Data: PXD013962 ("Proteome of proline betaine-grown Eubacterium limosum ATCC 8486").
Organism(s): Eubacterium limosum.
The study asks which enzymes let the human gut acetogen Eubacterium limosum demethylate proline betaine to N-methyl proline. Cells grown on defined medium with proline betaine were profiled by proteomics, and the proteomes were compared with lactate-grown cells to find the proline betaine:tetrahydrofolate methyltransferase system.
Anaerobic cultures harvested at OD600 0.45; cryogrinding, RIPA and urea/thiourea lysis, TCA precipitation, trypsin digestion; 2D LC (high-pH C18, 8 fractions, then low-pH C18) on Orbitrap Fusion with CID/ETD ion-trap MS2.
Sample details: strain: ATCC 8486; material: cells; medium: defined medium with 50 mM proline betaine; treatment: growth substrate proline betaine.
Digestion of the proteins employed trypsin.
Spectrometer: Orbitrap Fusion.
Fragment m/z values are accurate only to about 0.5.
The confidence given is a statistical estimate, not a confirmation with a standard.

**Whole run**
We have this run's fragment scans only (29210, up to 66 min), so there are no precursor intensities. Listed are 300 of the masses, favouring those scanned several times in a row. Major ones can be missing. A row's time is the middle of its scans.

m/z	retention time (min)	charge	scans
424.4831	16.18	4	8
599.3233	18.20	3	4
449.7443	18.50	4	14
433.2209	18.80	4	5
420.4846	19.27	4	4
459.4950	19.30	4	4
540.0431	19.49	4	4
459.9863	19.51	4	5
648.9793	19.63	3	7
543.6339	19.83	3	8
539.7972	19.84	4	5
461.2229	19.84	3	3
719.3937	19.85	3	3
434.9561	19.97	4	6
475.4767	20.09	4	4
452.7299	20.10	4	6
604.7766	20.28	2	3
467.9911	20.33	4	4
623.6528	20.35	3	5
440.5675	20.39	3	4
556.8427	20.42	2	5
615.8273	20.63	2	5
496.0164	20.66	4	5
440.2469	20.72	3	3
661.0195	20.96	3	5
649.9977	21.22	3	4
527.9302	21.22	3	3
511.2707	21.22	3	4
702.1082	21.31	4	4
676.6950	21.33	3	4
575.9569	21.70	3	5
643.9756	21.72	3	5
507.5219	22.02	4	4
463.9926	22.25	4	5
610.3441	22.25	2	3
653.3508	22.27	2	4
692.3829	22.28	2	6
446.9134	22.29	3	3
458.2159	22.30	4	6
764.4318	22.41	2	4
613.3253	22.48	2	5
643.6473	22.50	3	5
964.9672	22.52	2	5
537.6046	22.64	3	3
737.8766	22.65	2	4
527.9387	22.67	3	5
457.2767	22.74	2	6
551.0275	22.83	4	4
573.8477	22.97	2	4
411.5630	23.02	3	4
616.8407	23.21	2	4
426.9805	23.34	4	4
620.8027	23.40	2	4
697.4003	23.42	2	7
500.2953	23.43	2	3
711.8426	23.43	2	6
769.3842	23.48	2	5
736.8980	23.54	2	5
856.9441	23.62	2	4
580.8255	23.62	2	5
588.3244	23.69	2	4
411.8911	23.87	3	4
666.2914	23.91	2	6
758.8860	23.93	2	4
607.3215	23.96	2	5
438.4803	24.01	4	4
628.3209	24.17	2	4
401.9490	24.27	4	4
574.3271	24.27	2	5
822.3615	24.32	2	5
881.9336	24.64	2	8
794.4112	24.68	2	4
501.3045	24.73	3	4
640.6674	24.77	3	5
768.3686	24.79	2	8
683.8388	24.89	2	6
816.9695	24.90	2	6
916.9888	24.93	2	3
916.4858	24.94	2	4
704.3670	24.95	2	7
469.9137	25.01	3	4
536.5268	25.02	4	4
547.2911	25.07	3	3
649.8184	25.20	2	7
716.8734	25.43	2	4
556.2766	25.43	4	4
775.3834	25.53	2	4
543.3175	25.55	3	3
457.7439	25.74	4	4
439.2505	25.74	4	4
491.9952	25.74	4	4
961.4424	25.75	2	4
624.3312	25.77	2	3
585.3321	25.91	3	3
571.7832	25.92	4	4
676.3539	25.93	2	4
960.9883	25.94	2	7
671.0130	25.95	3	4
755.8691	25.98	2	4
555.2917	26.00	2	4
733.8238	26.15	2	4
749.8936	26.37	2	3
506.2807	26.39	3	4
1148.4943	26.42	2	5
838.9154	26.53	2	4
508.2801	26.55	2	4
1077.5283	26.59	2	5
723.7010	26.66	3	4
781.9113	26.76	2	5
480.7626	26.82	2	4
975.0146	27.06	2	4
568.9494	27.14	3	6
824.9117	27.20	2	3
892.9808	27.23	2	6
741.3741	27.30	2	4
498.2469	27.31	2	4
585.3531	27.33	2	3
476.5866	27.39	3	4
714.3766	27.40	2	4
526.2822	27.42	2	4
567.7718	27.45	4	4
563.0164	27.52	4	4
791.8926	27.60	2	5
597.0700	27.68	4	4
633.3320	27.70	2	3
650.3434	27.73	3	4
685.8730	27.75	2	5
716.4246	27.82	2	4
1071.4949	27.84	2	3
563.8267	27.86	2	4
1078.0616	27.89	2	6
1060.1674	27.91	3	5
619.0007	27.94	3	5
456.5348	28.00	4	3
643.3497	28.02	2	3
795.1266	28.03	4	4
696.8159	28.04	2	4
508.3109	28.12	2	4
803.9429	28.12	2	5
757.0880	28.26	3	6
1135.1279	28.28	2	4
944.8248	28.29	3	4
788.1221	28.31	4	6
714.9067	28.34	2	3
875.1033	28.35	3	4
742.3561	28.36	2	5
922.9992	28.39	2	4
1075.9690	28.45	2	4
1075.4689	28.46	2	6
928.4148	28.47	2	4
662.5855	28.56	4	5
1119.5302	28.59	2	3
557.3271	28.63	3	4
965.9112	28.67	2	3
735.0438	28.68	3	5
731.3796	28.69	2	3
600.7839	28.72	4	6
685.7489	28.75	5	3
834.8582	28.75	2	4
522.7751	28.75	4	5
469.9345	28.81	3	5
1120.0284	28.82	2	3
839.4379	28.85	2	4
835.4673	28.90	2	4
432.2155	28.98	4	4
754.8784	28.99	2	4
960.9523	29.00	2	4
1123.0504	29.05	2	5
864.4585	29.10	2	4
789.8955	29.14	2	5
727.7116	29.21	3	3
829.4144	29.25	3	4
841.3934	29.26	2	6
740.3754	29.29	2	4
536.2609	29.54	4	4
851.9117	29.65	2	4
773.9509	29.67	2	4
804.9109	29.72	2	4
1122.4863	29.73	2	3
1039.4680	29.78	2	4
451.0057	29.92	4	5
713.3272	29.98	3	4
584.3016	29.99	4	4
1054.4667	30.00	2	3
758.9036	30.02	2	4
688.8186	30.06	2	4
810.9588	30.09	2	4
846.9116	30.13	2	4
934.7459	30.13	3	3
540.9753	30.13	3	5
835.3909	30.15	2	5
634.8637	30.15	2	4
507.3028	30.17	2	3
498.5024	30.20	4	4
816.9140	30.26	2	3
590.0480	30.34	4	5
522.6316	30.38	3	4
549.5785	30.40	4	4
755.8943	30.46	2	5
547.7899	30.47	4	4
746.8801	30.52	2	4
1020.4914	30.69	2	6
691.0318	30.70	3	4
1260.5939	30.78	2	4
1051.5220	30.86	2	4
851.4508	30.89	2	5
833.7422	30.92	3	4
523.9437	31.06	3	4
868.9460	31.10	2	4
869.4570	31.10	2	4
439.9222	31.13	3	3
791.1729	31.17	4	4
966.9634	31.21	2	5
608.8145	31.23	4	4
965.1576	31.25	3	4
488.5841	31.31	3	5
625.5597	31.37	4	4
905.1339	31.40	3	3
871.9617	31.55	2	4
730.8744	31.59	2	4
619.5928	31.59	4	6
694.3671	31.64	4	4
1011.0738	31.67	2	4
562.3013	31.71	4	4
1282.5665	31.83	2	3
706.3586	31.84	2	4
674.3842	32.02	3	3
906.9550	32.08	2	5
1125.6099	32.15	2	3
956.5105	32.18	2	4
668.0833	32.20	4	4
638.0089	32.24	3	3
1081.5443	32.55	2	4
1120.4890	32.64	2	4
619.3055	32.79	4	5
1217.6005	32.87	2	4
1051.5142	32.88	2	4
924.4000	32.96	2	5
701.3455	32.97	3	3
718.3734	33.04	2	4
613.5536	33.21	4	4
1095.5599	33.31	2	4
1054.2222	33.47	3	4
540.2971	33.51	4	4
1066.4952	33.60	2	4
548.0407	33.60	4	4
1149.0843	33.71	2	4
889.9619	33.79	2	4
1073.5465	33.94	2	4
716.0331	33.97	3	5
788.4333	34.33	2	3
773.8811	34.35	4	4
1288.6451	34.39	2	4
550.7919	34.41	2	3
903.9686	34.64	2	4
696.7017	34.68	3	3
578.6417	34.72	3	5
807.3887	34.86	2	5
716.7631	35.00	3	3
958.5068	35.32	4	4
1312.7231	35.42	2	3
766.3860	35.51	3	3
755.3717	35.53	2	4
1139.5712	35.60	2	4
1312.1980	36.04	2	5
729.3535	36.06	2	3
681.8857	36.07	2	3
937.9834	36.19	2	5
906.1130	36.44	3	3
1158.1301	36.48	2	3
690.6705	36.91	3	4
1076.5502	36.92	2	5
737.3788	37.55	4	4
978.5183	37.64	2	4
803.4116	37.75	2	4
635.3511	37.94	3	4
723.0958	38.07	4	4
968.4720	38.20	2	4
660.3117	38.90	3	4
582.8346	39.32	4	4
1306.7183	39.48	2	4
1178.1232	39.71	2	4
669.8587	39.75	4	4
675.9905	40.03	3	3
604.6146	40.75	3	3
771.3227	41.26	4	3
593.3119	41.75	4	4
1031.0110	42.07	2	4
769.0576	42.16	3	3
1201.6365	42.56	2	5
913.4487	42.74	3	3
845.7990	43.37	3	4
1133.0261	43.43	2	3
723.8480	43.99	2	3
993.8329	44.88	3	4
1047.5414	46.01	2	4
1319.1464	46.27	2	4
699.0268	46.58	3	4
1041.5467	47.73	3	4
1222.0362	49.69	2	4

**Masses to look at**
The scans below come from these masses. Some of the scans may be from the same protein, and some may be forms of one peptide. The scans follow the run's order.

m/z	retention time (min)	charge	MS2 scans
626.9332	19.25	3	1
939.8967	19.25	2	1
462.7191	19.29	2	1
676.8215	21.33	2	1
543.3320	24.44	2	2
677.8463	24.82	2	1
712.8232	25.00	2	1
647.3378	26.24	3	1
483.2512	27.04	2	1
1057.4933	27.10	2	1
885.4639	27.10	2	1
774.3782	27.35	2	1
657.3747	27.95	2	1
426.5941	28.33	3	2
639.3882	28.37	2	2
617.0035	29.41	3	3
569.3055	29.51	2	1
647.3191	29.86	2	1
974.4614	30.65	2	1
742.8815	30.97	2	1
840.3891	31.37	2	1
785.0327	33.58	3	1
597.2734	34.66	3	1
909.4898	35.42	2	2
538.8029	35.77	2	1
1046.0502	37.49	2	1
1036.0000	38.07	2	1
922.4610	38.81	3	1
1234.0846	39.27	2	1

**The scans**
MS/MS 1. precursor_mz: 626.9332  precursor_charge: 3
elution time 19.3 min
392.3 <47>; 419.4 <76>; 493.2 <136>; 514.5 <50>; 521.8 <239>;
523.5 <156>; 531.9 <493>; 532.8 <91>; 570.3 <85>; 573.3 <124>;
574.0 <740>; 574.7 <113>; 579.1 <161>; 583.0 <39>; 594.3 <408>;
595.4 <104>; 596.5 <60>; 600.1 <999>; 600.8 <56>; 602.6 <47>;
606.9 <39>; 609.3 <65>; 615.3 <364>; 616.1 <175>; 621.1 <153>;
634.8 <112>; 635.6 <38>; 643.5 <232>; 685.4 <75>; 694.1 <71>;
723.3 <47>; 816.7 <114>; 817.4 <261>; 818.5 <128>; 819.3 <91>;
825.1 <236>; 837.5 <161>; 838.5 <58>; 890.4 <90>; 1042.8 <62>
Hits:
  VMGNHYDPQNETTC[Carbamidomethyl]GR: secure, 99%
Protein: Anaerobic ribonucleoside triphosphate reductase (B2M23_08280, A0AAC9QTS1)
Fragment matches: y3+ 392.3; y7++ 419.4; y4+ 493.2; b9++ 521.8; y9++ 531.9; b10++ 579.1; y5+ 594.3; y5+ 13C 595.4; prec-H2O+++ 621.1; b11++ 643.5; b12++ 694.1; y6+ 723.3; b7+ 817.4; b7+ 13C 818.5; y14++ 825.1; y7+ 837.5; y7+ 13C 838.5; y15++ 890.4

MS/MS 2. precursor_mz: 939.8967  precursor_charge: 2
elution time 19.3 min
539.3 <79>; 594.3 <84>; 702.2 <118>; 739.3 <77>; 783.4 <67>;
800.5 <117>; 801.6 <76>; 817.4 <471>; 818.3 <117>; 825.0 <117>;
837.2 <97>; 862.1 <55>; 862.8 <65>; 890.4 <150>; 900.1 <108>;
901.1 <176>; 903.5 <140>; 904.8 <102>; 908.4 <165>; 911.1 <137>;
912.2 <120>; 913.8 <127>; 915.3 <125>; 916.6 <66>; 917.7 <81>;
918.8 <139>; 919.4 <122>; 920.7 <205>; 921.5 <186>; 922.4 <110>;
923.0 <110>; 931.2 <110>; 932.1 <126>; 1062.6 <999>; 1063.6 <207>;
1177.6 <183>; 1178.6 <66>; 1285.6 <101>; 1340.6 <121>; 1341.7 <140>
Same neutral mass as scan 1, at another charge and at about the same time. Shared peaks include scan 1's b7+, y5+, y14++ and y15++.
Hits:
  VMGNHYDPQNETTC[Carbamidomethyl]GR: secure, 99%
Protein: Anaerobic ribonucleoside triphosphate reductase (B2M23_08280, A0AAC9QTS1)
Fragment matches: b5+ 539.3; y5+ 594.3; y12++ 739.3; b7-NH3+ 800.5; b7-NH3+ 13C 801.6; b7+ 817.4; b7+ 13C 818.3; y14++ 825.0; y15++ 890.4; prec-H2O++ 931.2; y9+ 1062.6; y9+ 13C 1063.6; y10+ 1177.6; y10+ 13C 1178.6; b11+ 1285.6; y11+ 1340.6

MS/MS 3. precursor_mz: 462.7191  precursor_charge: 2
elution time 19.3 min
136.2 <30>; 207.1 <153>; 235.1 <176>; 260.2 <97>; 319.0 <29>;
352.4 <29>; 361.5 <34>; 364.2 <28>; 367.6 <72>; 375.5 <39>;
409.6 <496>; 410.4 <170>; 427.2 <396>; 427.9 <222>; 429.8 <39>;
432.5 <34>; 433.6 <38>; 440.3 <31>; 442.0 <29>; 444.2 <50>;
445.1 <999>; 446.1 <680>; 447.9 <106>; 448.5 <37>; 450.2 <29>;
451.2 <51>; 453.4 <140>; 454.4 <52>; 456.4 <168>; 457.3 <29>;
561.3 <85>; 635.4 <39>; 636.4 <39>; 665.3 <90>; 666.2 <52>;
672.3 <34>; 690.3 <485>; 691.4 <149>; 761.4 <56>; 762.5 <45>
Hits:
  YAEDADLK: secure, 99%
Protein: Anaerobic ribonucleoside triphosphate reductase (B2M23_08280, A0AAC9QTS1)
Fragment matches: a2+ 207.1; b2+ 235.1; y2+ 260.2; b3+ 364.2; a4+ 451.2; y5+ 561.3; b6+ 665.3; y6-H2O+ 672.3; y6+ 690.3; y6+ 13C 691.4; y7+ 761.4

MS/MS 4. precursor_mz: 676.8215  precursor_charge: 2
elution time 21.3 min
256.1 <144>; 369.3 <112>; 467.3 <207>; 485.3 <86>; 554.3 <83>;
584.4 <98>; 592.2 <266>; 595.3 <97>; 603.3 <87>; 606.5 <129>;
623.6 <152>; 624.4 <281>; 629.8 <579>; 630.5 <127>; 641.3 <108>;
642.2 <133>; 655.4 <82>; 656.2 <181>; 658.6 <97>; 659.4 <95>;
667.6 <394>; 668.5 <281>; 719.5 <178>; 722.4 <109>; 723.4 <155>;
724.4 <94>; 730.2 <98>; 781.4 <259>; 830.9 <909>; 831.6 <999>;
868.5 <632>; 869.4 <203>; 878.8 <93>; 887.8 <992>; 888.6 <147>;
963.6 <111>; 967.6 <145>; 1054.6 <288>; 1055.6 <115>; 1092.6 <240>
Hits:
  ANISVSGESMTEK: secure, 99%
Protein: Anaerobic ribonucleoside triphosphate reductase (B2M23_08280, A0AAC9QTS1)
Fragment matches: b4-NH3+ 369.3; b5-H2O+ 467.3; b5+ 485.3; b6-H2O+ 554.3; y11++ 584.4; y5+ 595.3; y12++ 641.3; prec-H2O++ 667.6; y6+ 724.4; y7+ 781.4; y8+ 868.5; y8+ 13C 869.4; y9+ 967.6; y10+ 1054.6; y10+ 13C 1055.6

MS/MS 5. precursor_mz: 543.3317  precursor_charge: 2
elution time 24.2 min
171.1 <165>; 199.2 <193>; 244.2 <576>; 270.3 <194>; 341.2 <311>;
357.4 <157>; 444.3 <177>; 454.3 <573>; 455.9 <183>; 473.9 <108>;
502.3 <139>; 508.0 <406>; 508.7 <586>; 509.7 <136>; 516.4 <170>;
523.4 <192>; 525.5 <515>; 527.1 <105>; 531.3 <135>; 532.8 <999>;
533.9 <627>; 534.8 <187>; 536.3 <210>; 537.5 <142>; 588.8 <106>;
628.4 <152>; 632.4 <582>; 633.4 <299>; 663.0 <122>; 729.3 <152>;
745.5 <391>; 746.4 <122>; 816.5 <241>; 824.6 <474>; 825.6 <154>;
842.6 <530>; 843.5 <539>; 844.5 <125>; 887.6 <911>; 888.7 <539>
Hits:
  VVAAISTSIPK: secure, 99%
Protein: IclR family transcriptional regulator (PTZ04_16430, A0ABT5UVG9)
Fragment matches: a2+ 171.1; b2+ 199.2; y2+ 244.2; b4+ 341.2; y3+ 357.4; y4+ 444.3; b5+ 454.3; b6-H2O+ 523.4; y6+ 632.4; y6+ 13C 633.4; b8+ 729.3; y7+ 745.5; y7+ 13C 746.4; y8+ 816.5; b9+ 842.6; y9+ 887.6; y9+ 13C 888.7

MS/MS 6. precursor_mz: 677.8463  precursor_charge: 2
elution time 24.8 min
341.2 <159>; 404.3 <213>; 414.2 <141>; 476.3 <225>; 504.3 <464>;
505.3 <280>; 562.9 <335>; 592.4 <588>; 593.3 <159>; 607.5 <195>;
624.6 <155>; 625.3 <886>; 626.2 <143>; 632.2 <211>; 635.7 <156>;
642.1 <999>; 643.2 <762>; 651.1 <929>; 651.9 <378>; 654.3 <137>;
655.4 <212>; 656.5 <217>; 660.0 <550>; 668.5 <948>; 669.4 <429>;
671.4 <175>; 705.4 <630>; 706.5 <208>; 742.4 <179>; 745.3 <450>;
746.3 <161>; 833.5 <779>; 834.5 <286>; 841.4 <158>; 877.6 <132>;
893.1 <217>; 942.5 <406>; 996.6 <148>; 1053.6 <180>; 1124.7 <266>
Hits:
  ETAGYQLSTSLGK: secure, 99%
Protein: DUF4097 domain-containing protein (B2M23_12065, A0AAC9QV42)
Fragment matches: b4-H2O+ 341.2; y4+ 404.3; b5-H2O+ 504.3; y5+ 505.3; y11++ 562.9; y6+ 592.4; y6+ 13C 593.3; prec-H2O++ 668.5; y7+ 705.4; y7+ 13C 706.5; y8+ 833.5; y8+ 13C 834.5; y9+ 996.6; y10+ 1053.6; y11+ 1124.7

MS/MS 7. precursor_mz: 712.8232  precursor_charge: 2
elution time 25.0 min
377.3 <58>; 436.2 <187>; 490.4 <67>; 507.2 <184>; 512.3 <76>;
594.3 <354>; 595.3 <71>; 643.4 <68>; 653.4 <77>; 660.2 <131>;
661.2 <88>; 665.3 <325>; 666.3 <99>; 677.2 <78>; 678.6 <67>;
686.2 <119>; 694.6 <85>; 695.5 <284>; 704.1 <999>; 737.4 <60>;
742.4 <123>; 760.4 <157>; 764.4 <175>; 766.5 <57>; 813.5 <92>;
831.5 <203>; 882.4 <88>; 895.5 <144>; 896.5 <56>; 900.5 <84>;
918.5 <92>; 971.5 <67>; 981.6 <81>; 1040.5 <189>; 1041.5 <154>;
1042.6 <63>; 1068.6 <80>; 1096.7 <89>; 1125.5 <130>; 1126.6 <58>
Hits:
  EAVTEMVASAC[Carbamidomethyl]EK: secure, 99%
Protein: Anaerobic ribonucleoside triphosphate reductase (B2M23_08280, A0AAC9QTS1)
Fragment matches: y3+ 436.2; y4-NH3+ 490.4; y4+ 507.2; b5-H2O+ 512.3; y5+ 594.3; y5+ 13C 595.3; b6-H2O+ 643.4; y6+ 665.3; y6+ 13C 666.3; prec-H2O++ 704.1; b7-H2O+ 742.4; b7+ 760.4; y7+ 764.4; b8-H2O+ 813.5; b8+ 831.5; y8+ 895.5; y8+ 13C 896.5; b9-H2O+ 900.5; b9+ 918.5; b10-H2O+ 971.5; y10+ 1125.5; y10+ 13C 1126.6

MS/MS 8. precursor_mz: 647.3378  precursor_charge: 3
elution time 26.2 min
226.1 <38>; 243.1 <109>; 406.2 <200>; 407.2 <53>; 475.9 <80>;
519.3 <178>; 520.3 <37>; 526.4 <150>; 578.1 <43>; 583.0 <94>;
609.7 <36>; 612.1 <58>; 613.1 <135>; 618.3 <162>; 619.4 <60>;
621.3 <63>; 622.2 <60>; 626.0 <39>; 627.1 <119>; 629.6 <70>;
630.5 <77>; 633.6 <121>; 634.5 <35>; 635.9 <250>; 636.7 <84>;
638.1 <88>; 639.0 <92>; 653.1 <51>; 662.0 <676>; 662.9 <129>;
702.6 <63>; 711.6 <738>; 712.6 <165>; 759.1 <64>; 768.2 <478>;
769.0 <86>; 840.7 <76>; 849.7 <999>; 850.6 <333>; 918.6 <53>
Hits:
  NQYIVGTLTENVHAAPGR: probable, 90%
Protein: Molybdopterin molybdenumtransferase (PTZ04_00445, A0ABT5UL36)
Fragment matches: b2-NH3+ 226.1; b2+ 243.1; b3+ 406.2; b3+ 13C 407.2; y9++ 475.9; b4+ 519.3; b4+ 13C 520.3; y10++ 526.4; y11++ 583.0; b5+ 618.3; b5+ 13C 619.4; y12++ 633.6; y13-H2O++ 653.1; y13++ 662.0; y14-H2O++ 702.6; y14++ 711.6; y15++ 768.2; y16++ 849.7

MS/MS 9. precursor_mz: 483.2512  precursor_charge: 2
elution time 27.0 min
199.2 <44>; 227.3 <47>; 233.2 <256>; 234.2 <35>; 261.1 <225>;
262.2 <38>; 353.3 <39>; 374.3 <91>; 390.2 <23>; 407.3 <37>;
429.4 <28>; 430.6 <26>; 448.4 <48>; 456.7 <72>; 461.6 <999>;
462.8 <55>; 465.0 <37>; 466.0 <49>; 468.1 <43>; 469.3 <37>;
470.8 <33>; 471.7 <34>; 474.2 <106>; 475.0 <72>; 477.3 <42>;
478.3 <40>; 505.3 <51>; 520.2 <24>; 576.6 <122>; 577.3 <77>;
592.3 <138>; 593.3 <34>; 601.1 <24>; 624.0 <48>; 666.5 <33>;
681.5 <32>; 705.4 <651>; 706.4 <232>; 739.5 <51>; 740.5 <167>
Hits:
  FILMGC[Carbamidomethyl]PK: uncertain, 55%
  anything else: uncertain, 45%
Protein: Anaerobic sulfite reductase subunit A (B2M23_16110, A0AAC9W4B2), if the peptide is right
Fragment matches: y2-NH3+ 227.3; a2+ 233.2; b2+ 261.1; b3+ 374.3; prec-H2O++ 474.2; b4+ 505.3; y5+ 592.3; y5+ 13C 593.3; y6+ 705.4; y6+ 13C 706.4

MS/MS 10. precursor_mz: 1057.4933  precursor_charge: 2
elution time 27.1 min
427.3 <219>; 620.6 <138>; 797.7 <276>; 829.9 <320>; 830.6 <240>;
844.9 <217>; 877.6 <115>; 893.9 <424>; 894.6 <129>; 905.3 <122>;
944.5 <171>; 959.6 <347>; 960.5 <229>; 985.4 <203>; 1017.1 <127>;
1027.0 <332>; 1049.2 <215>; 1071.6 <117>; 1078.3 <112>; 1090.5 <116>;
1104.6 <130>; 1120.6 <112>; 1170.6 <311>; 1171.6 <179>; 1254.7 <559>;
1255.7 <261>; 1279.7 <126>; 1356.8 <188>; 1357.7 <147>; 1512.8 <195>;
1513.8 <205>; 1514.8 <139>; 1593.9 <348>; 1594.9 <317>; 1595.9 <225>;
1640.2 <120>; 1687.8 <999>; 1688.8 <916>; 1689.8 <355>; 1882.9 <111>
Hits:
  AGAQVPFSSVNYGTDTSAEGR: probable, 90%
Protein: Anaerobic ribonucleoside triphosphate reductase (B2M23_08280, A0AAC9QTS1)
Fragment matches: b5+ 427.3; y6+ 620.6; y17++ 893.9; b10+ 944.5; y11+ 1170.6; y11+ 13C 1171.6; y13+ 1356.8; y13+ 13C 1357.7; y16+ 1687.8; y16+ 13C 1688.8; b19+ 1882.9

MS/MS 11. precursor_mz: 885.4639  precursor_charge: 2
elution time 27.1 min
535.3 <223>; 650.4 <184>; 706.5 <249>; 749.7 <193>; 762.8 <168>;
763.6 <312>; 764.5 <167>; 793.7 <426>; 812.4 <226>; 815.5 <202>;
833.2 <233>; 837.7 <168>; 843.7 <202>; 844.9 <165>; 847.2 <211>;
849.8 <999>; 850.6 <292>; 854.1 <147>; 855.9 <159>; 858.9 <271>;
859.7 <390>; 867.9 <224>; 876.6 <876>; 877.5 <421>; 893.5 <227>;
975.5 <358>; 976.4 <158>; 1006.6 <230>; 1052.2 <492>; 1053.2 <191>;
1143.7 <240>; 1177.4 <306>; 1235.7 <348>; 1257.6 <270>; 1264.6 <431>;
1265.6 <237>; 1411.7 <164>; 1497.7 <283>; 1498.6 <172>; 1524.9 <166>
Hits:
  ALSLQNHLGSVDMASVK: uncertain, 50%
  ALSIQNHLGSVDMASVK: uncertain, 50%
Protein: DUF4097 domain-containing protein (B2M23_12065, A0AAC9QV42)
Fragment matches (first sequence): y5+ 535.3; y6+ 650.4; b7+ 764.5; y15++ 793.7; b16++ 812.4; y16++ 849.8; prec-H2O++ 876.6; y9+ 893.5; y10+ 1006.6; y11+ 1143.7; b12+ 1235.7; y12+ 1257.6; b15+ 1524.9

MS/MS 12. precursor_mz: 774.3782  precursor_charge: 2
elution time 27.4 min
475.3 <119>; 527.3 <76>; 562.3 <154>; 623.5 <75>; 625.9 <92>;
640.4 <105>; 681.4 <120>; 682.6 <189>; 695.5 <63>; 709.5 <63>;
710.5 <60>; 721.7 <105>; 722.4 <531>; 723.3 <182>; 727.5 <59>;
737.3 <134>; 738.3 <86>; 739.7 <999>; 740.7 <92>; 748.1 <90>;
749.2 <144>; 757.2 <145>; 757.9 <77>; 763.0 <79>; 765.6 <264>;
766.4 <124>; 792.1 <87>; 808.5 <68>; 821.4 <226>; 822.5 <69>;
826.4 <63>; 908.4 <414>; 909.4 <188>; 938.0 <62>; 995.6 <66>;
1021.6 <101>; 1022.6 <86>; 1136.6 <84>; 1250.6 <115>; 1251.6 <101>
Hits:
  ALINDLSVC[Carbamidomethyl]SGQDR: secure, 99%
Protein: Anaerobic ribonucleoside triphosphate reductase (B2M23_08280, A0AAC9QTS1)
Fragment matches: y4+ 475.3; b5+ 527.3; y5+ 562.3; b6-NH3+ 623.5; y11++ 625.9; b6+ 640.4; y12++ 682.6; b7-H2O+ 709.5; y6+ 722.4; y6+ 13C 723.3; b7+ 727.5; prec-H2O++ 765.6; b8-H2O+ 808.5; y7+ 821.4; y7+ 13C 822.5; b8+ 826.4; y8+ 908.4; y8+ 13C 909.4; y9+ 1021.6; y10+ 1136.6; y11+ 1250.6; y11+ 13C 1251.6

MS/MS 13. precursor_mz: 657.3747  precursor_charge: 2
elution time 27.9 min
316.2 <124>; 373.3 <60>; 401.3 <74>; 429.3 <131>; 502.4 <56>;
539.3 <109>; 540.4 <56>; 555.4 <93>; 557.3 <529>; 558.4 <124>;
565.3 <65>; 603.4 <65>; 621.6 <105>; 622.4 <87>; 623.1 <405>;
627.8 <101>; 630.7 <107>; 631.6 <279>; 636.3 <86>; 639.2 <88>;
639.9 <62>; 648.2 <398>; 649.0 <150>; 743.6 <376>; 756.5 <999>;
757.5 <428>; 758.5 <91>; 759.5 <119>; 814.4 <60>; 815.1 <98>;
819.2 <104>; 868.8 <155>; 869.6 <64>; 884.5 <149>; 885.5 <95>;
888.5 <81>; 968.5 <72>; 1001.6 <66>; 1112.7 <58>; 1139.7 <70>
Hits:
  ALQLEVGTEVVR: secure, 99%
Protein: GntR family transcriptional regulator (PTZ04_02610, A0ABT5UJR1)
Fragment matches: y3+ 373.3; y4+ 502.4; b5+ 555.4; y10++ 565.3; y5+ 603.4; b6-H2O+ 636.3; prec-H2O++ 648.2; y7+ 759.5; y8+ 888.5; y9+ 1001.6; y10-NH3+ 1112.7; b11+ 1139.7

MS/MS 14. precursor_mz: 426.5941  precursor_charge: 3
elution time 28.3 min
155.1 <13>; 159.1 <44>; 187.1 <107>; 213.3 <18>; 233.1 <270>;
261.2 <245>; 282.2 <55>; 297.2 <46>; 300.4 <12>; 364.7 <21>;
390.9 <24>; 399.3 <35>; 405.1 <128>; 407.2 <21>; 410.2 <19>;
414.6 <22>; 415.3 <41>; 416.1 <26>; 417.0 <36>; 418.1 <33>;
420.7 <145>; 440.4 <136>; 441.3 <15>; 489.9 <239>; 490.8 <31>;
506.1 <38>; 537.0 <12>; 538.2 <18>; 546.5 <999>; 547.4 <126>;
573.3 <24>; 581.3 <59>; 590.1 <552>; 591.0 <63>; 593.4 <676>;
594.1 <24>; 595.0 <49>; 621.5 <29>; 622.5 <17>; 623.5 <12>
Hits:
  VSLVVNQLLHR: secure, 99%
Protein: Anaerobic ribonucleoside triphosphate reductase (B2M23_08280, A0AAC9QTS1)
Fragment matches: a2+ 159.1; b2+ 187.1; y6+++ 261.2; b3-H2O+ 282.2; y6++ 390.9; b4+ 399.3; y3-H2O+ 407.2; prec-H2O+++ 420.7; y7++ 440.4; y8++ 489.9; y9++ 546.5; y10++ 590.1

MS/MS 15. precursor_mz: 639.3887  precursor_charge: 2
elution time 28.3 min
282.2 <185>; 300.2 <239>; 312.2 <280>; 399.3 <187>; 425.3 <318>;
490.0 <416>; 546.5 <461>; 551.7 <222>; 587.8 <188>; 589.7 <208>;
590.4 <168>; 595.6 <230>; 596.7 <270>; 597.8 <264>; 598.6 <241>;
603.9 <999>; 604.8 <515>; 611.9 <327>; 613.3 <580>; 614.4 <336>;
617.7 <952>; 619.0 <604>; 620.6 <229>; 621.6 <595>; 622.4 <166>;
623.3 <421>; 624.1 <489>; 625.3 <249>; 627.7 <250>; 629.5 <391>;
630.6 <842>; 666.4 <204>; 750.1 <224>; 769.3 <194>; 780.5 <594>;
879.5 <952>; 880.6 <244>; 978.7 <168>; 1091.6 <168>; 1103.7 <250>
Same neutral mass as scan 14, in a different charge state and at about the same time. Recurring here: scan 14's b4+, y8++ and y9++.
Hits:
  VSLVVNQLLHR: secure, 99%
Protein: Anaerobic ribonucleoside triphosphate reductase (B2M23_08280, A0AAC9QTS1)
Fragment matches: b3-H2O+ 282.2; b3+ 300.2; y2+ 312.2; b4+ 399.3; y3+ 425.3; y8++ 490.0; y9++ 546.5; prec-H2O++ 630.6; y5+ 666.4; y6+ 780.5; y7+ 879.5; y7+ 13C 880.6; y8+ 978.7; y9+ 1091.6; b10+ 1103.7

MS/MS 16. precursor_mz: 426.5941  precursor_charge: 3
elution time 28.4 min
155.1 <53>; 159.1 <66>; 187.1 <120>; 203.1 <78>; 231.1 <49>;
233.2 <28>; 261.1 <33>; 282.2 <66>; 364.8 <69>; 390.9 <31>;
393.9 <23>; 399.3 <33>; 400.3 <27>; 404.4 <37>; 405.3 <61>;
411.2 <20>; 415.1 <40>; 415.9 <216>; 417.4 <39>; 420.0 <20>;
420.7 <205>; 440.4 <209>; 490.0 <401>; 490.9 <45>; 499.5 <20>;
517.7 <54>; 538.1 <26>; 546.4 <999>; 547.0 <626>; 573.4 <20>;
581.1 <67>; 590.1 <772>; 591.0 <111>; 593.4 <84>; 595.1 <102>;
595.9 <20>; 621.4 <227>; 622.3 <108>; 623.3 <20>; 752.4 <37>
Same precursor as scan 14 and at about the same time. Shared peaks include scan 14's b2+, b4+, y6++, y7++, y8++, y9++ and y10++.
Hits:
  VSLVVNQLLHR: secure, 99%
Protein: Anaerobic ribonucleoside triphosphate reductase (B2M23_08280, A0AAC9QTS1)
Fragment matches: a2+ 159.1; b2+ 187.1; b3-H2O+ 282.2; y6++ 390.9; b4+ 399.3; prec-H2O+++ 420.7; y7++ 440.4; y8++ 490.0; y9++ 546.4; y10++ 590.1

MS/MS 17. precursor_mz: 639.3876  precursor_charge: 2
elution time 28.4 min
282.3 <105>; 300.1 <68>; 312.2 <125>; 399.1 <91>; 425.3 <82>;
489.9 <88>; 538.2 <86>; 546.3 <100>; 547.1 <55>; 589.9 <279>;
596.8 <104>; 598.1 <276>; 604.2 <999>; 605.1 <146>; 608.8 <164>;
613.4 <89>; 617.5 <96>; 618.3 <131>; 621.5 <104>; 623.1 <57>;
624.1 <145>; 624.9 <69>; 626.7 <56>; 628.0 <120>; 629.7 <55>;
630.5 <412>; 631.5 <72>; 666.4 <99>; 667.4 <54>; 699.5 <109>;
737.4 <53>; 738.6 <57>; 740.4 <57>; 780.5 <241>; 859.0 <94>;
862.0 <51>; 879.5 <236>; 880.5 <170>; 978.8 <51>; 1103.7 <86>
The same neutral mass as scan 14, in a different charge state and at about the same time. Recurring here: scan 14's b4+, y8++, y9++ and y10++.
Hits:
  VSLVVNQLLHR: secure, 99%
Protein: Anaerobic ribonucleoside triphosphate reductase (B2M23_08280, A0AAC9QTS1)
Fragment matches: b3-H2O+ 282.3; b3+ 300.1; y2+ 312.2; b4+ 399.1; y3+ 425.3; y8++ 489.9; y4+ 538.2; y9++ 546.3; y10++ 589.9; prec-H2O++ 630.5; y5+ 666.4; y5+ 13C 667.4; b7+ 740.4; y6+ 780.5; y7+ 879.5; y7+ 13C 880.5; y8+ 978.8; b10+ 1103.7

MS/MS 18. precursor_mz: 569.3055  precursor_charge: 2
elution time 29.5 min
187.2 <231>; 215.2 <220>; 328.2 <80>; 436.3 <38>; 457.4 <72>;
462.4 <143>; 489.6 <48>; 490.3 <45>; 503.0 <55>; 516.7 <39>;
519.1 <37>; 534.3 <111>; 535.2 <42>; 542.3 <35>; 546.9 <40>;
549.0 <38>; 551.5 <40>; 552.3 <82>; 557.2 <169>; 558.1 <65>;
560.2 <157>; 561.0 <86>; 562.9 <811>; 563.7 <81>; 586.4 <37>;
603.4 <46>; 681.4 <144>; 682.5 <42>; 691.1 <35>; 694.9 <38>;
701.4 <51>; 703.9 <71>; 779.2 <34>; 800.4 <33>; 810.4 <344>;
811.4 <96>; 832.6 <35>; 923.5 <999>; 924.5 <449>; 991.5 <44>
Hits:
  TLLEEYIEK: secure, 99%
Protein: GntR family transcriptional regulator (PTZ04_02610, A0ABT5UJR1)
Fragment matches: a2+ 187.2; b2+ 215.2; b3+ 328.2; b4+ 457.4; y7++ 462.4; y4-H2O+ 534.3; y4-H2O+ 13C 535.2; y4+ 552.3; prec-H2O++ 560.2; b5+ 586.4; y5+ 681.4; y5+ 13C 682.5; y6+ 810.4; y6+ 13C 811.4; y7+ 923.5; y7+ 13C 924.5; b8+ 991.5

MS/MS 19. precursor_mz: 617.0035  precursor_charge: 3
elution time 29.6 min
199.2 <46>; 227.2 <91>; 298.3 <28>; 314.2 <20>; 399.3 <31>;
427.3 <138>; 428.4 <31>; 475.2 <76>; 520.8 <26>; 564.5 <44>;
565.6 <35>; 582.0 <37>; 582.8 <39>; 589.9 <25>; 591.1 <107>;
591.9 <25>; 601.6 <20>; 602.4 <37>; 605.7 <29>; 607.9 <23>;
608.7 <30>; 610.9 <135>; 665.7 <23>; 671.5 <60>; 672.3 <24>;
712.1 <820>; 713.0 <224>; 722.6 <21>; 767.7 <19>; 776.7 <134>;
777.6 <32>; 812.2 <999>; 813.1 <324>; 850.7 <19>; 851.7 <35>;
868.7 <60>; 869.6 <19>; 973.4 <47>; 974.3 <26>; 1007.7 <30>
Hits:
  ILAEPVVSGVNVPHFDR: probable, 90%
Protein: Molybdopterin molybdenumtransferase (PTZ04_00445, A0ABT5UL36)
Fragment matches: a2+ 199.2; b2+ 227.2; b3+ 298.3; a4+ 399.3; b4+ 427.3; b4+ 13C 428.4; y9++ 520.8; y10++ 564.5; b12++ 589.9; y5+ 671.5; y5+ 13C 672.3; y13++ 712.1; b7+ 722.6; y14++ 776.7; y15++ 812.2; y16++ 868.7

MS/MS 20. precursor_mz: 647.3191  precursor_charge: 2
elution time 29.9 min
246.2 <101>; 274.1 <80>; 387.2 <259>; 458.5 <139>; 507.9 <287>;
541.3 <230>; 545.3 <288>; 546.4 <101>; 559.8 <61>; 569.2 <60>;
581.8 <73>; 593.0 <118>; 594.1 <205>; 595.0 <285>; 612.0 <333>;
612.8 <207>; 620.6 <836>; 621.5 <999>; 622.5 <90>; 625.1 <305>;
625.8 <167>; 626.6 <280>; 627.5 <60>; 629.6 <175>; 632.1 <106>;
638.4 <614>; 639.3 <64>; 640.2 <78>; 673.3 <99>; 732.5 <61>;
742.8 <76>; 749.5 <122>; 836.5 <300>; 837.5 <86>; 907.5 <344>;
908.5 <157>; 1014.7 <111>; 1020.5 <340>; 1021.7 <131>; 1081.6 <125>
Hits:
  C[Carbamidomethyl]LLAYQPWDK: secure, 99%
Protein: IclR family transcriptional regulator (PTZ04_16430, A0ABT5UVG9)
Fragment matches: a2+ 246.2; b2+ 274.1; b3+ 387.2; b4+ 458.5; y4+ 545.3; y4+ 13C 546.4; b5+ 621.5; b5+ 13C 622.5; prec-H2O++ 638.4; y5+ 673.3; b6-NH3+ 732.5; b6+ 749.5; y6+ 836.5; y6+ 13C 837.5; y7+ 907.5; y7+ 13C 908.5; y8+ 1020.5; y8+ 13C 1021.7

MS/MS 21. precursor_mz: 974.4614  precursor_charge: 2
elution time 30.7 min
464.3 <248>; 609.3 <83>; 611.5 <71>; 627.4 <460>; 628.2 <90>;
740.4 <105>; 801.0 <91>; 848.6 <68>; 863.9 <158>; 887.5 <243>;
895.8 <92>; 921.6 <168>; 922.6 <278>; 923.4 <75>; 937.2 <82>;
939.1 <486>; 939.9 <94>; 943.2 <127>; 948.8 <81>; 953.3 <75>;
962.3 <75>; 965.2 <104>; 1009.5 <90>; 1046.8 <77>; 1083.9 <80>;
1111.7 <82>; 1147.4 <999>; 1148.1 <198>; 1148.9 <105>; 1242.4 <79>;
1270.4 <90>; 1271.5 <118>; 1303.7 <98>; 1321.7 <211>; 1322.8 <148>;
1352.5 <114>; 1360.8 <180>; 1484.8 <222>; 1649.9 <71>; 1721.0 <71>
Hits:
  VQAC[Carbamidomethyl]EGSTDIFIYPGYK: secure, 99%
Protein: S-adenosylmethionine:tRNA ribosyltransferase-isomerase (queA, A0AAC9W328)
Fragment matches: y4+ 464.3; y5-H2O+ 609.3; y5+ 627.4; y6+ 740.4; y7+ 887.5; y11+ 1303.7; b12+ 1321.7; b12+ 13C 1322.8; y12+ 1360.8; b13+ 1484.8; y14+ 1649.9; y15+ 1721.0

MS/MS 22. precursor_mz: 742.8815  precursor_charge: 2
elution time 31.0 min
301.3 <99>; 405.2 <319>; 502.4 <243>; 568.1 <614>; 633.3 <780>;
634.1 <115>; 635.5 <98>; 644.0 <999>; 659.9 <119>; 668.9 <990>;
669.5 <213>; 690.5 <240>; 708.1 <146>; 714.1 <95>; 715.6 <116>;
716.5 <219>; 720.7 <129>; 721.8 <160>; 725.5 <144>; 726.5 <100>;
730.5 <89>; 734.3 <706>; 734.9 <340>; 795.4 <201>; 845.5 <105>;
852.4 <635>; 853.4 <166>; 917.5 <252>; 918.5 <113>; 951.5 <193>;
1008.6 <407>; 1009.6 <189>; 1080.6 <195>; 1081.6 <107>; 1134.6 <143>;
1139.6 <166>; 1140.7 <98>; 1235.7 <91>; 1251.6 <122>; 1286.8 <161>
Hits:
  VVFMGVGNLYGNSK: uncertain, 50%
  VVFMGVGNIYGNSK: uncertain, 50%
Protein: DUF4097 domain-containing protein (B2M23_12065, A0AAC9QV42)
Fragment matches (first sequence): y4+ 405.2; y5+ 568.1; b6+ 633.3; y12++ 644.0; b7+ 690.5; prec-H2O++ 734.3; y7+ 795.4; y8+ 852.4; y8+ 13C 853.4; b9+ 917.5; b9+ 13C 918.5; y9+ 951.5; y10+ 1008.6; y10+ 13C 1009.6; b10+ 1080.6; b10+ 13C 1081.6; y11+ 1139.6; y11+ 13C 1140.7; b12+ 1251.6

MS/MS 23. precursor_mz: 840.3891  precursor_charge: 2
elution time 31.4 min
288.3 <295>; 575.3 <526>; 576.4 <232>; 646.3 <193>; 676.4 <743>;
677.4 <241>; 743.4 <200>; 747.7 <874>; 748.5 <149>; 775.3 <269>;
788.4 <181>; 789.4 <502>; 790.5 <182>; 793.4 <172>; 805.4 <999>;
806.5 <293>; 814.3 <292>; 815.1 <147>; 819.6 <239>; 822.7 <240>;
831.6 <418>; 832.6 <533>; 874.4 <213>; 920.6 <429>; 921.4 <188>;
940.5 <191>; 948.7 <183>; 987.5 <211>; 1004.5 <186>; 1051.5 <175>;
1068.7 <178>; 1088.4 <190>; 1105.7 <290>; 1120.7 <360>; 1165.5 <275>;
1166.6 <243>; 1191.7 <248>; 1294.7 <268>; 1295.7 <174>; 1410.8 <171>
Hits:
  GAGSLENMMLTGDDIR: secure, 99%
Protein: Molybdopterin molybdenumtransferase (PTZ04_00445, A0ABT5UL36)
Fragment matches: y2+ 288.3; y5+ 575.3; y5+ 13C 576.4; y6+ 676.4; y6+ 13C 677.4; b8-NH3+ 743.4; y7+ 789.4; y7+ 13C 790.5; prec-H2O++ 831.6; b9-NH3+ 874.4; y8+ 920.6; y8+ 13C 921.4; b10-NH3+ 987.5; b10+ 1004.5; y9+ 1051.5; b11+ 1105.7; y10+ 1165.5; y10+ 13C 1166.6; y11+ 1294.7; y11+ 13C 1295.7

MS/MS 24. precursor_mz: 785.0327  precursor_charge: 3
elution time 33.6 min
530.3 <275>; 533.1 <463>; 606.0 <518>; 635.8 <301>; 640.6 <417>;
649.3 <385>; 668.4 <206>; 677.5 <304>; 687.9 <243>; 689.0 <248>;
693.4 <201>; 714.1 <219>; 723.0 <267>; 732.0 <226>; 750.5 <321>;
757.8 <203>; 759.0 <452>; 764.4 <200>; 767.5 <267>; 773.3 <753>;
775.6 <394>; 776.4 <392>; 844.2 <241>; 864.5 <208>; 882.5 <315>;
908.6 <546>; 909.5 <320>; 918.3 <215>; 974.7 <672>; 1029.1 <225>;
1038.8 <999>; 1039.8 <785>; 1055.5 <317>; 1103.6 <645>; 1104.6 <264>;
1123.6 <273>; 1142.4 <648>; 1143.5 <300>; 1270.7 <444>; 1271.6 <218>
Hits:
  IHQNFLESIQSFNEEMEEK with an M+1 precursor: secure, 99%
Protein: GntR family transcriptional regulator (PTZ04_02610, A0ABT5UJR1)
Fragment matches: b10++ 606.0; y10++ 635.8; b5+ or b11-H2O++ 640.6; b11++ 649.3; b12-H2O++ 714.1; b12++ 723.0; b7-H2O+ 864.5; b7+ 882.5; y7+ 908.6; y7+ 13C 909.5; b16++ 974.7; y8+ 1055.5; b18++ 1103.6; y9+ 1142.4; y9+ 13C 1143.5; y10+ 1270.7; y10+ 13C 1271.6

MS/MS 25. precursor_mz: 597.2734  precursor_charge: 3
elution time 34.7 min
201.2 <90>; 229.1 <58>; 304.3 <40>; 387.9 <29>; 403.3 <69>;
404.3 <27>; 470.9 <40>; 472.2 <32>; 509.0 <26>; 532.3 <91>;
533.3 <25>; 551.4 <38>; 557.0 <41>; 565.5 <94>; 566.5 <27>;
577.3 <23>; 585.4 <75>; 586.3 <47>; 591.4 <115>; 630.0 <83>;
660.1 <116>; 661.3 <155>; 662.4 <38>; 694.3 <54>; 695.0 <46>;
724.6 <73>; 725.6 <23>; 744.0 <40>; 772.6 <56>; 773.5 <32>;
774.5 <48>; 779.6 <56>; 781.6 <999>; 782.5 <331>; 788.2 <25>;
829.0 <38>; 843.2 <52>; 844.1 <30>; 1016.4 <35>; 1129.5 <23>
Hits:
  DINEFHEMLEEVER: secure, 99%
Protein: IclR family transcriptional regulator (PTZ04_16430, A0ABT5UVG9)
Fragment matches: a2+ 201.2; b2+ 229.1; y2+ 304.3; y6++ 387.9; y3+ 403.3; y4+ 532.3; y4+ 13C 533.3; b9++ 565.5; b10++ 630.0; y10++ 660.1; y5+ 661.3; y5+ 13C 662.4; b11++ 694.3; y11++ 724.6; b12++ 744.0; y6+ 774.5; y12++ 781.6; y13-H2O++ 829.0; b8+ 1016.4; b9+ 1129.5

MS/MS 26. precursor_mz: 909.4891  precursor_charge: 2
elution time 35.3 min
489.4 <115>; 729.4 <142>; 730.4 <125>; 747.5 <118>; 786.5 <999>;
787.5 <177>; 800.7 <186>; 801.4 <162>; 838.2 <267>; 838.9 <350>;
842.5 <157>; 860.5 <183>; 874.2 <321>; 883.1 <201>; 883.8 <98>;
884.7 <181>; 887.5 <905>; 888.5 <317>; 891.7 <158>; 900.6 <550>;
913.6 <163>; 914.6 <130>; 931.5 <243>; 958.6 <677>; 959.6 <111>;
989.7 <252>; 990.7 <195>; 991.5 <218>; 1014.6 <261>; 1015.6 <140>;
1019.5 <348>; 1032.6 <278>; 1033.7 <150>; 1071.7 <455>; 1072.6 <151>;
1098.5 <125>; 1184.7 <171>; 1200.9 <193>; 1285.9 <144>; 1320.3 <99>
Hits:
  TGLNFTLLATPAEGLSGR: probable, 90%
Protein: Anaerobic ribonucleoside triphosphate reductase (B2M23_08280, A0AAC9QTS1)
Fragment matches: y5+ 489.4; b7-H2O+ 729.4; b7+ 747.5; y8+ 786.5; y8+ 13C 787.5; b8-H2O+ 842.5; b8+ 860.5; y9+ 887.5; y9+ 13C 888.5; prec-H2O++ 900.6; b9-H2O+ 913.6; b9+ 931.5; y10+ 958.6; y10+ 13C 959.6; b10-H2O+ 1014.6; b10+ 1032.6; b10+ 13C 1033.7; y11+ 1071.7; y11+ 13C 1072.6; y12+ 1184.7; y13+ 1285.9

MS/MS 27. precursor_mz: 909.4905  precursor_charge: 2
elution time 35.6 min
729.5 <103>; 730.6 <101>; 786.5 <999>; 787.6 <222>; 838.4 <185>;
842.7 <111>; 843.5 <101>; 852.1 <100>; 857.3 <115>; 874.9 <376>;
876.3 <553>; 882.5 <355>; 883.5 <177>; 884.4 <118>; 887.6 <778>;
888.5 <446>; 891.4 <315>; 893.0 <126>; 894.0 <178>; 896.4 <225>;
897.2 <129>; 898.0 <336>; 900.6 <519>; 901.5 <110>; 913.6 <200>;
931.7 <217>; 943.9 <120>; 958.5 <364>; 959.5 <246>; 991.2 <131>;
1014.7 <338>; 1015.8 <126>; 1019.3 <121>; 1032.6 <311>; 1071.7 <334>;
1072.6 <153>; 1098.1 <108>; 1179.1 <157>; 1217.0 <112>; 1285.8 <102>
The same precursor as scan 26 and at about the same time. Recurring here: that scan's b9+, b10+, y8+, y9+, y10+, y11+ and y13+.
Hits:
  TGLNFTLLATPAEGLSGR: probable, 90%
Protein: Anaerobic ribonucleoside triphosphate reductase (B2M23_08280, A0AAC9QTS1)
Fragment matches: b7-H2O+ 729.5; y8+ 786.5; y8+ 13C 787.6; y9+ 887.6; y9+ 13C 888.5; prec-H2O++ 900.6; b9-H2O+ 913.6; b9+ 931.7; y10+ 958.5; y10+ 13C 959.5; b10-H2O+ 1014.7; b10-H2O+ 13C 1015.8; b10+ 1032.6; y11+ 1071.7; y11+ 13C 1072.6; y13+ 1285.8

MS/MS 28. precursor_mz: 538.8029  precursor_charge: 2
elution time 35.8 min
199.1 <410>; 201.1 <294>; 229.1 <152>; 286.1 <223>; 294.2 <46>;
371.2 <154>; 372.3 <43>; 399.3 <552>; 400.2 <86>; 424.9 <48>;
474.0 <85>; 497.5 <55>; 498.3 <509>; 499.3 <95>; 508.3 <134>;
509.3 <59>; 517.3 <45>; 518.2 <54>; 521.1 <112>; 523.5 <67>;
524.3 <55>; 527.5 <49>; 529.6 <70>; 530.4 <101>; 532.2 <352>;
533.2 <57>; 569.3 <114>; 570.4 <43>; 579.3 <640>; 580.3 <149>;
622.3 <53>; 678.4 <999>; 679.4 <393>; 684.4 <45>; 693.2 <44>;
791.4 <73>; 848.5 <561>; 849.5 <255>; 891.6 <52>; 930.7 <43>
Hits:
  DLGLVADVFK: secure, 99%
Protein: Amidophosphoribosyltransferase (purF, A0AAC9QVQ7)
Fragment matches: a2+ 201.1; b2+ 229.1; b3+ 286.1; y2+ 294.2; a4+ 371.2; b4+ 399.3; b4+ 13C 400.2; y8++ 424.9; b5+ 498.3; b5+ 13C 499.3; y4+ 508.3; y4+ 13C 509.3; b6+ 569.3; b6+ 13C 570.4; y5+ 579.3; y5+ 13C 580.3; y6+ 678.4; y6+ 13C 679.4; b7+ 684.4; y7+ 791.4; y8+ 848.5; y8+ 13C 849.5; b9+ 930.7

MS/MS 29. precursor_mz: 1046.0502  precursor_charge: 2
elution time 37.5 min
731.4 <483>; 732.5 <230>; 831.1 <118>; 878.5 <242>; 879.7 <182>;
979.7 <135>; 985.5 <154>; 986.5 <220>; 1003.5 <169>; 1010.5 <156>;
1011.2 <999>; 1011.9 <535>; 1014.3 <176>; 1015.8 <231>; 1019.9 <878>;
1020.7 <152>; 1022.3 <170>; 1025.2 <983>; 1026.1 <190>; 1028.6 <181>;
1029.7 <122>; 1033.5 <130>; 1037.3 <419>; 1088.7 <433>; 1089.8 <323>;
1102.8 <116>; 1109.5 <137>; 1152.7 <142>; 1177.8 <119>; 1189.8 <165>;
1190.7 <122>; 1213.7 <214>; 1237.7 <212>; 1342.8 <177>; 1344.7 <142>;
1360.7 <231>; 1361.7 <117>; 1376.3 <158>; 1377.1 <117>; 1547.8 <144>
Hits:
  ATMAGLGNGETPIFPVQIFK: probable, 90%
Protein: Anaerobic ribonucleoside triphosphate reductase (B2M23_08280, A0AAC9QTS1)
Fragment matches: y6+ 731.4; y6+ 13C 732.5; y7+ 878.5; b11-H2O+ 985.5; b11-NH3+ 986.5; b11+ 1003.5; y19++ 1010.5; prec-H2O++ 1037.3; y9+ 1088.7; y9+ 13C 1089.8; y10+ 1189.8; y10+ 13C 1190.7; b13+ 1213.7; b14-H2O+ 1342.8; b14+ 1360.7; b14+ 13C 1361.7

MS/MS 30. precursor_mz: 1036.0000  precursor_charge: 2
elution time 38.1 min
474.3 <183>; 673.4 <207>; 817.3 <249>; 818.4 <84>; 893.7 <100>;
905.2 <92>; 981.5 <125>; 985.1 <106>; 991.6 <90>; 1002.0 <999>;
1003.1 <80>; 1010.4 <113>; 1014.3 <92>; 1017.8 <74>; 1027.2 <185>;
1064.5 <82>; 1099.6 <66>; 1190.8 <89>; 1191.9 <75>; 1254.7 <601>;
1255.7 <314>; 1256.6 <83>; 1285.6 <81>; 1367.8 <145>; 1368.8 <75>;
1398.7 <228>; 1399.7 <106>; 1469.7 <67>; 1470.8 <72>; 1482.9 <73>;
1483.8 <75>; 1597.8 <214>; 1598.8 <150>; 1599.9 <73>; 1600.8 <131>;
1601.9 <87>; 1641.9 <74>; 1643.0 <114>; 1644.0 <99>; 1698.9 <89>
Hits:
  DFYYDLPEELIAQTPEK: secure, 99%
Protein: S-adenosylmethionine:tRNA ribosyltransferase-isomerase (queA, A0AAC9W328)
Fragment matches: y4+ 474.3; y6+ 673.4; b6+ 817.3; b6+ 13C 818.4; y15++ 905.2; prec-H2O++ 1027.2; y11+ 1254.7; y11+ 13C 1255.7; b10+ 1285.6; y12+ 1367.8; y12+ 13C 1368.8; b11+ 1398.7; b11+ 13C 1399.7; b12+ 1469.7; b12+ 13C 1470.8; y13+ 1482.9; y13+ 13C 1483.8; b13+ 1597.8; b13+ 13C 1598.8; b14+ 1698.9

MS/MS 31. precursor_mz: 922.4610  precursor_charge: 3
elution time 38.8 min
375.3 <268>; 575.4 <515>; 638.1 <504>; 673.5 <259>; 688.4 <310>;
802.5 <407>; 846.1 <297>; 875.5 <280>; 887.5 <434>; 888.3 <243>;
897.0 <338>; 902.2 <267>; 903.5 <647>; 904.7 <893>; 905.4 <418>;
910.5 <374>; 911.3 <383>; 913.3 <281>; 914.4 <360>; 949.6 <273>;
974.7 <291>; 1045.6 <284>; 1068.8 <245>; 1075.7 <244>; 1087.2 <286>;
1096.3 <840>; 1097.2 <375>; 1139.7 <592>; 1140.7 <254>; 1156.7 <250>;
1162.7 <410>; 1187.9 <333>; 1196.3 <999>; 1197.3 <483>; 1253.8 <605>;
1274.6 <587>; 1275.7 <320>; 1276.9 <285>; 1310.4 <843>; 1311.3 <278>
Hits:
  LDESNKENIIGMMQSTASQISLDLK: probable, 90%
Protein: IclR family transcriptional regulator (PTZ04_16430, A0ABT5UVG9)
Fragment matches: y3+ 375.3; y5+ 575.4; y6+ 688.4; b14++ 802.5; b15++ 846.1; y8+ 903.5; y9+ 974.7; y10+ 1075.7; b20-H2O++ 1087.2; b20++ 1096.3; b21++ 1139.7; b10+ 1156.7; y11+ 1162.7; b22++ 1196.3; b23++ 1253.8; b24++ 1310.4

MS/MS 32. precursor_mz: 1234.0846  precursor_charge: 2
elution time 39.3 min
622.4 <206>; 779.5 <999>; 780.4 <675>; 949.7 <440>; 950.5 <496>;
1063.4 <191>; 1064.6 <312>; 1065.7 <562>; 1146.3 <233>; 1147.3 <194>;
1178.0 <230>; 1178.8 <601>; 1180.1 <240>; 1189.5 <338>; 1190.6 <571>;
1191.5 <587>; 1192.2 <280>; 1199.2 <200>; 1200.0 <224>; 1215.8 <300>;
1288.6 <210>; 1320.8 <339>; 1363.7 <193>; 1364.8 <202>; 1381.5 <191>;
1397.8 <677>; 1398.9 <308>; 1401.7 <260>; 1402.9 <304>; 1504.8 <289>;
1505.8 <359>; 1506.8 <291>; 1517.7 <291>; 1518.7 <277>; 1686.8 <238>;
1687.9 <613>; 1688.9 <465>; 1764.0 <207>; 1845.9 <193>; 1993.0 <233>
Hits: none found

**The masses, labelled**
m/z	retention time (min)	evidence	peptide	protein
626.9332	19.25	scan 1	VMGNHYDPQNETTC[Carbamidomethyl]GR	Anaerobic ribonucleoside triphosphate reductase (A0AAC9QTS1)
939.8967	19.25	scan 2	VMGNHYDPQNETTC[Carbamidomethyl]GR	Anaerobic ribonucleoside triphosphate reductase (A0AAC9QTS1)
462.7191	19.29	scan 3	YAEDADLK	Anaerobic ribonucleoside triphosphate reductase (A0AAC9QTS1)
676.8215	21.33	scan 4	ANISVSGESMTEK	Anaerobic ribonucleoside triphosphate reductase (A0AAC9QTS1)
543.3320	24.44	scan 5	VVAAISTSIPK	IclR family transcriptional regulator (A0ABT5UVG9)
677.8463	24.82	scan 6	ETAGYQLSTSLGK	DUF4097 domain-containing protein (A0AAC9QV42)
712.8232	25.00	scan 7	EAVTEMVASAC[Carbamidomethyl]EK	Anaerobic ribonucleoside triphosphate reductase (A0AAC9QTS1)
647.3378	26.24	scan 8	NQYIVGTLTENVHAAPGR	Molybdopterin molybdenumtransferase (A0ABT5UL36)
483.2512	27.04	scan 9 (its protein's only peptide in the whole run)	FILMGC[Carbamidomethyl]PK (uncertain)	Anaerobic sulfite reductase subunit A (A0AAC9W4B2), if the peptide is right (rests on one peptide)
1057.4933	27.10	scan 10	AGAQVPFSSVNYGTDTSAEGR	Anaerobic ribonucleoside triphosphate reductase (A0AAC9QTS1)
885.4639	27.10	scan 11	ALSLQNHLGSVDMASVK (I or L uncertain)	DUF4097 domain-containing protein (A0AAC9QV42)
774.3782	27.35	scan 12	ALINDLSVC[Carbamidomethyl]SGQDR	Anaerobic ribonucleoside triphosphate reductase (A0AAC9QTS1)
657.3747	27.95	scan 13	ALQLEVGTEVVR	GntR family transcriptional regulator (A0ABT5UJR1)
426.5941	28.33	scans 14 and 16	VSLVVNQLLHR	Anaerobic ribonucleoside triphosphate reductase (A0AAC9QTS1)
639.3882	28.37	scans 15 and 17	VSLVVNQLLHR	Anaerobic ribonucleoside triphosphate reductase (A0AAC9QTS1)
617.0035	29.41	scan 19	ILAEPVVSGVNVPHFDR	Molybdopterin molybdenumtransferase (A0ABT5UL36)
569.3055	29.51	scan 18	TLLEEYIEK	GntR family transcriptional regulator (A0ABT5UJR1)
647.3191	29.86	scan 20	C[Carbamidomethyl]LLAYQPWDK	IclR family transcriptional regulator (A0ABT5UVG9)
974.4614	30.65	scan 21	VQAC[Carbamidomethyl]EGSTDIFIYPGYK	queA
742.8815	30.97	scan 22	VVFMGVGNLYGNSK (I or L uncertain)	DUF4097 domain-containing protein (A0AAC9QV42)
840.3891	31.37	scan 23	GAGSLENMMLTGDDIR	Molybdopterin molybdenumtransferase (A0ABT5UL36)
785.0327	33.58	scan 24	IHQNFLESIQSFNEEMEEK with an M+1 precursor	GntR family transcriptional regulator (A0ABT5UJR1)
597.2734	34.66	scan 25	DINEFHEMLEEVER	IclR family transcriptional regulator (A0ABT5UVG9)
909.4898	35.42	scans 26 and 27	TGLNFTLLATPAEGLSGR	Anaerobic ribonucleoside triphosphate reductase (A0AAC9QTS1)
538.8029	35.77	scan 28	DLGLVADVFK	purF
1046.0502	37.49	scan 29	ATMAGLGNGETPIFPVQIFK	Anaerobic ribonucleoside triphosphate reductase (A0AAC9QTS1)
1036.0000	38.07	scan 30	DFYYDLPEELIAQTPEK	queA
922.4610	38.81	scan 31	LDESNKENIIGMMQSTASQISLDLK	IclR family transcriptional regulator (A0ABT5UVG9)
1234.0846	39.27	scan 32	unknown	-

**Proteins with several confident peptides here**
- Scans 1, 2, 3, 4, 7, 10, 12, 14, 15, 16, 17, 26, 27 and 29: 9 peptides of Anaerobic ribonucleoside triphosphate reductase (B2M23_08280, A0AAC9QTS1). These scans cover residues 27-39, 111-118, 249-275, 343-363, 372-391, 453-468, 500-510 and 599-616 of its 774 residues.
- Scans 5, 20, 25 and 31: 4 peptides of IclR family transcriptional regulator (PTZ04_16430, A0ABT5UVG9). These scans cover residues 162-171, 185-198, 226-236 and 239-263 of its 279 residues.
- Scans 6, 11 and 22: 3 peptides of DUF4097 domain-containing protein (B2M23_12065, A0AAC9QV42). These scans cover residues 115-128, 161-177 and 294-306 of its 345 residues.
- Scans 8, 19 and 23: 3 peptides of Molybdopterin molybdenumtransferase (PTZ04_00445, A0ABT5UL36). These scans cover residues 39-55, 135-150 and 333-350 of its 407 residues.
- Scans 13, 18 and 24: 3 peptides of GntR family transcriptional regulator (PTZ04_02610, A0ABT5UJR1). These scans cover residues 22-30, 84-102 and 125-136 of its 249 residues.
- Scans 21 and 30: 2 peptides of S-adenosylmethionine:tRNA ribosyltransferase-isomerase (queA, A0AAC9W328). These scans cover residues 8-24 and 273-289 of its 344 residues.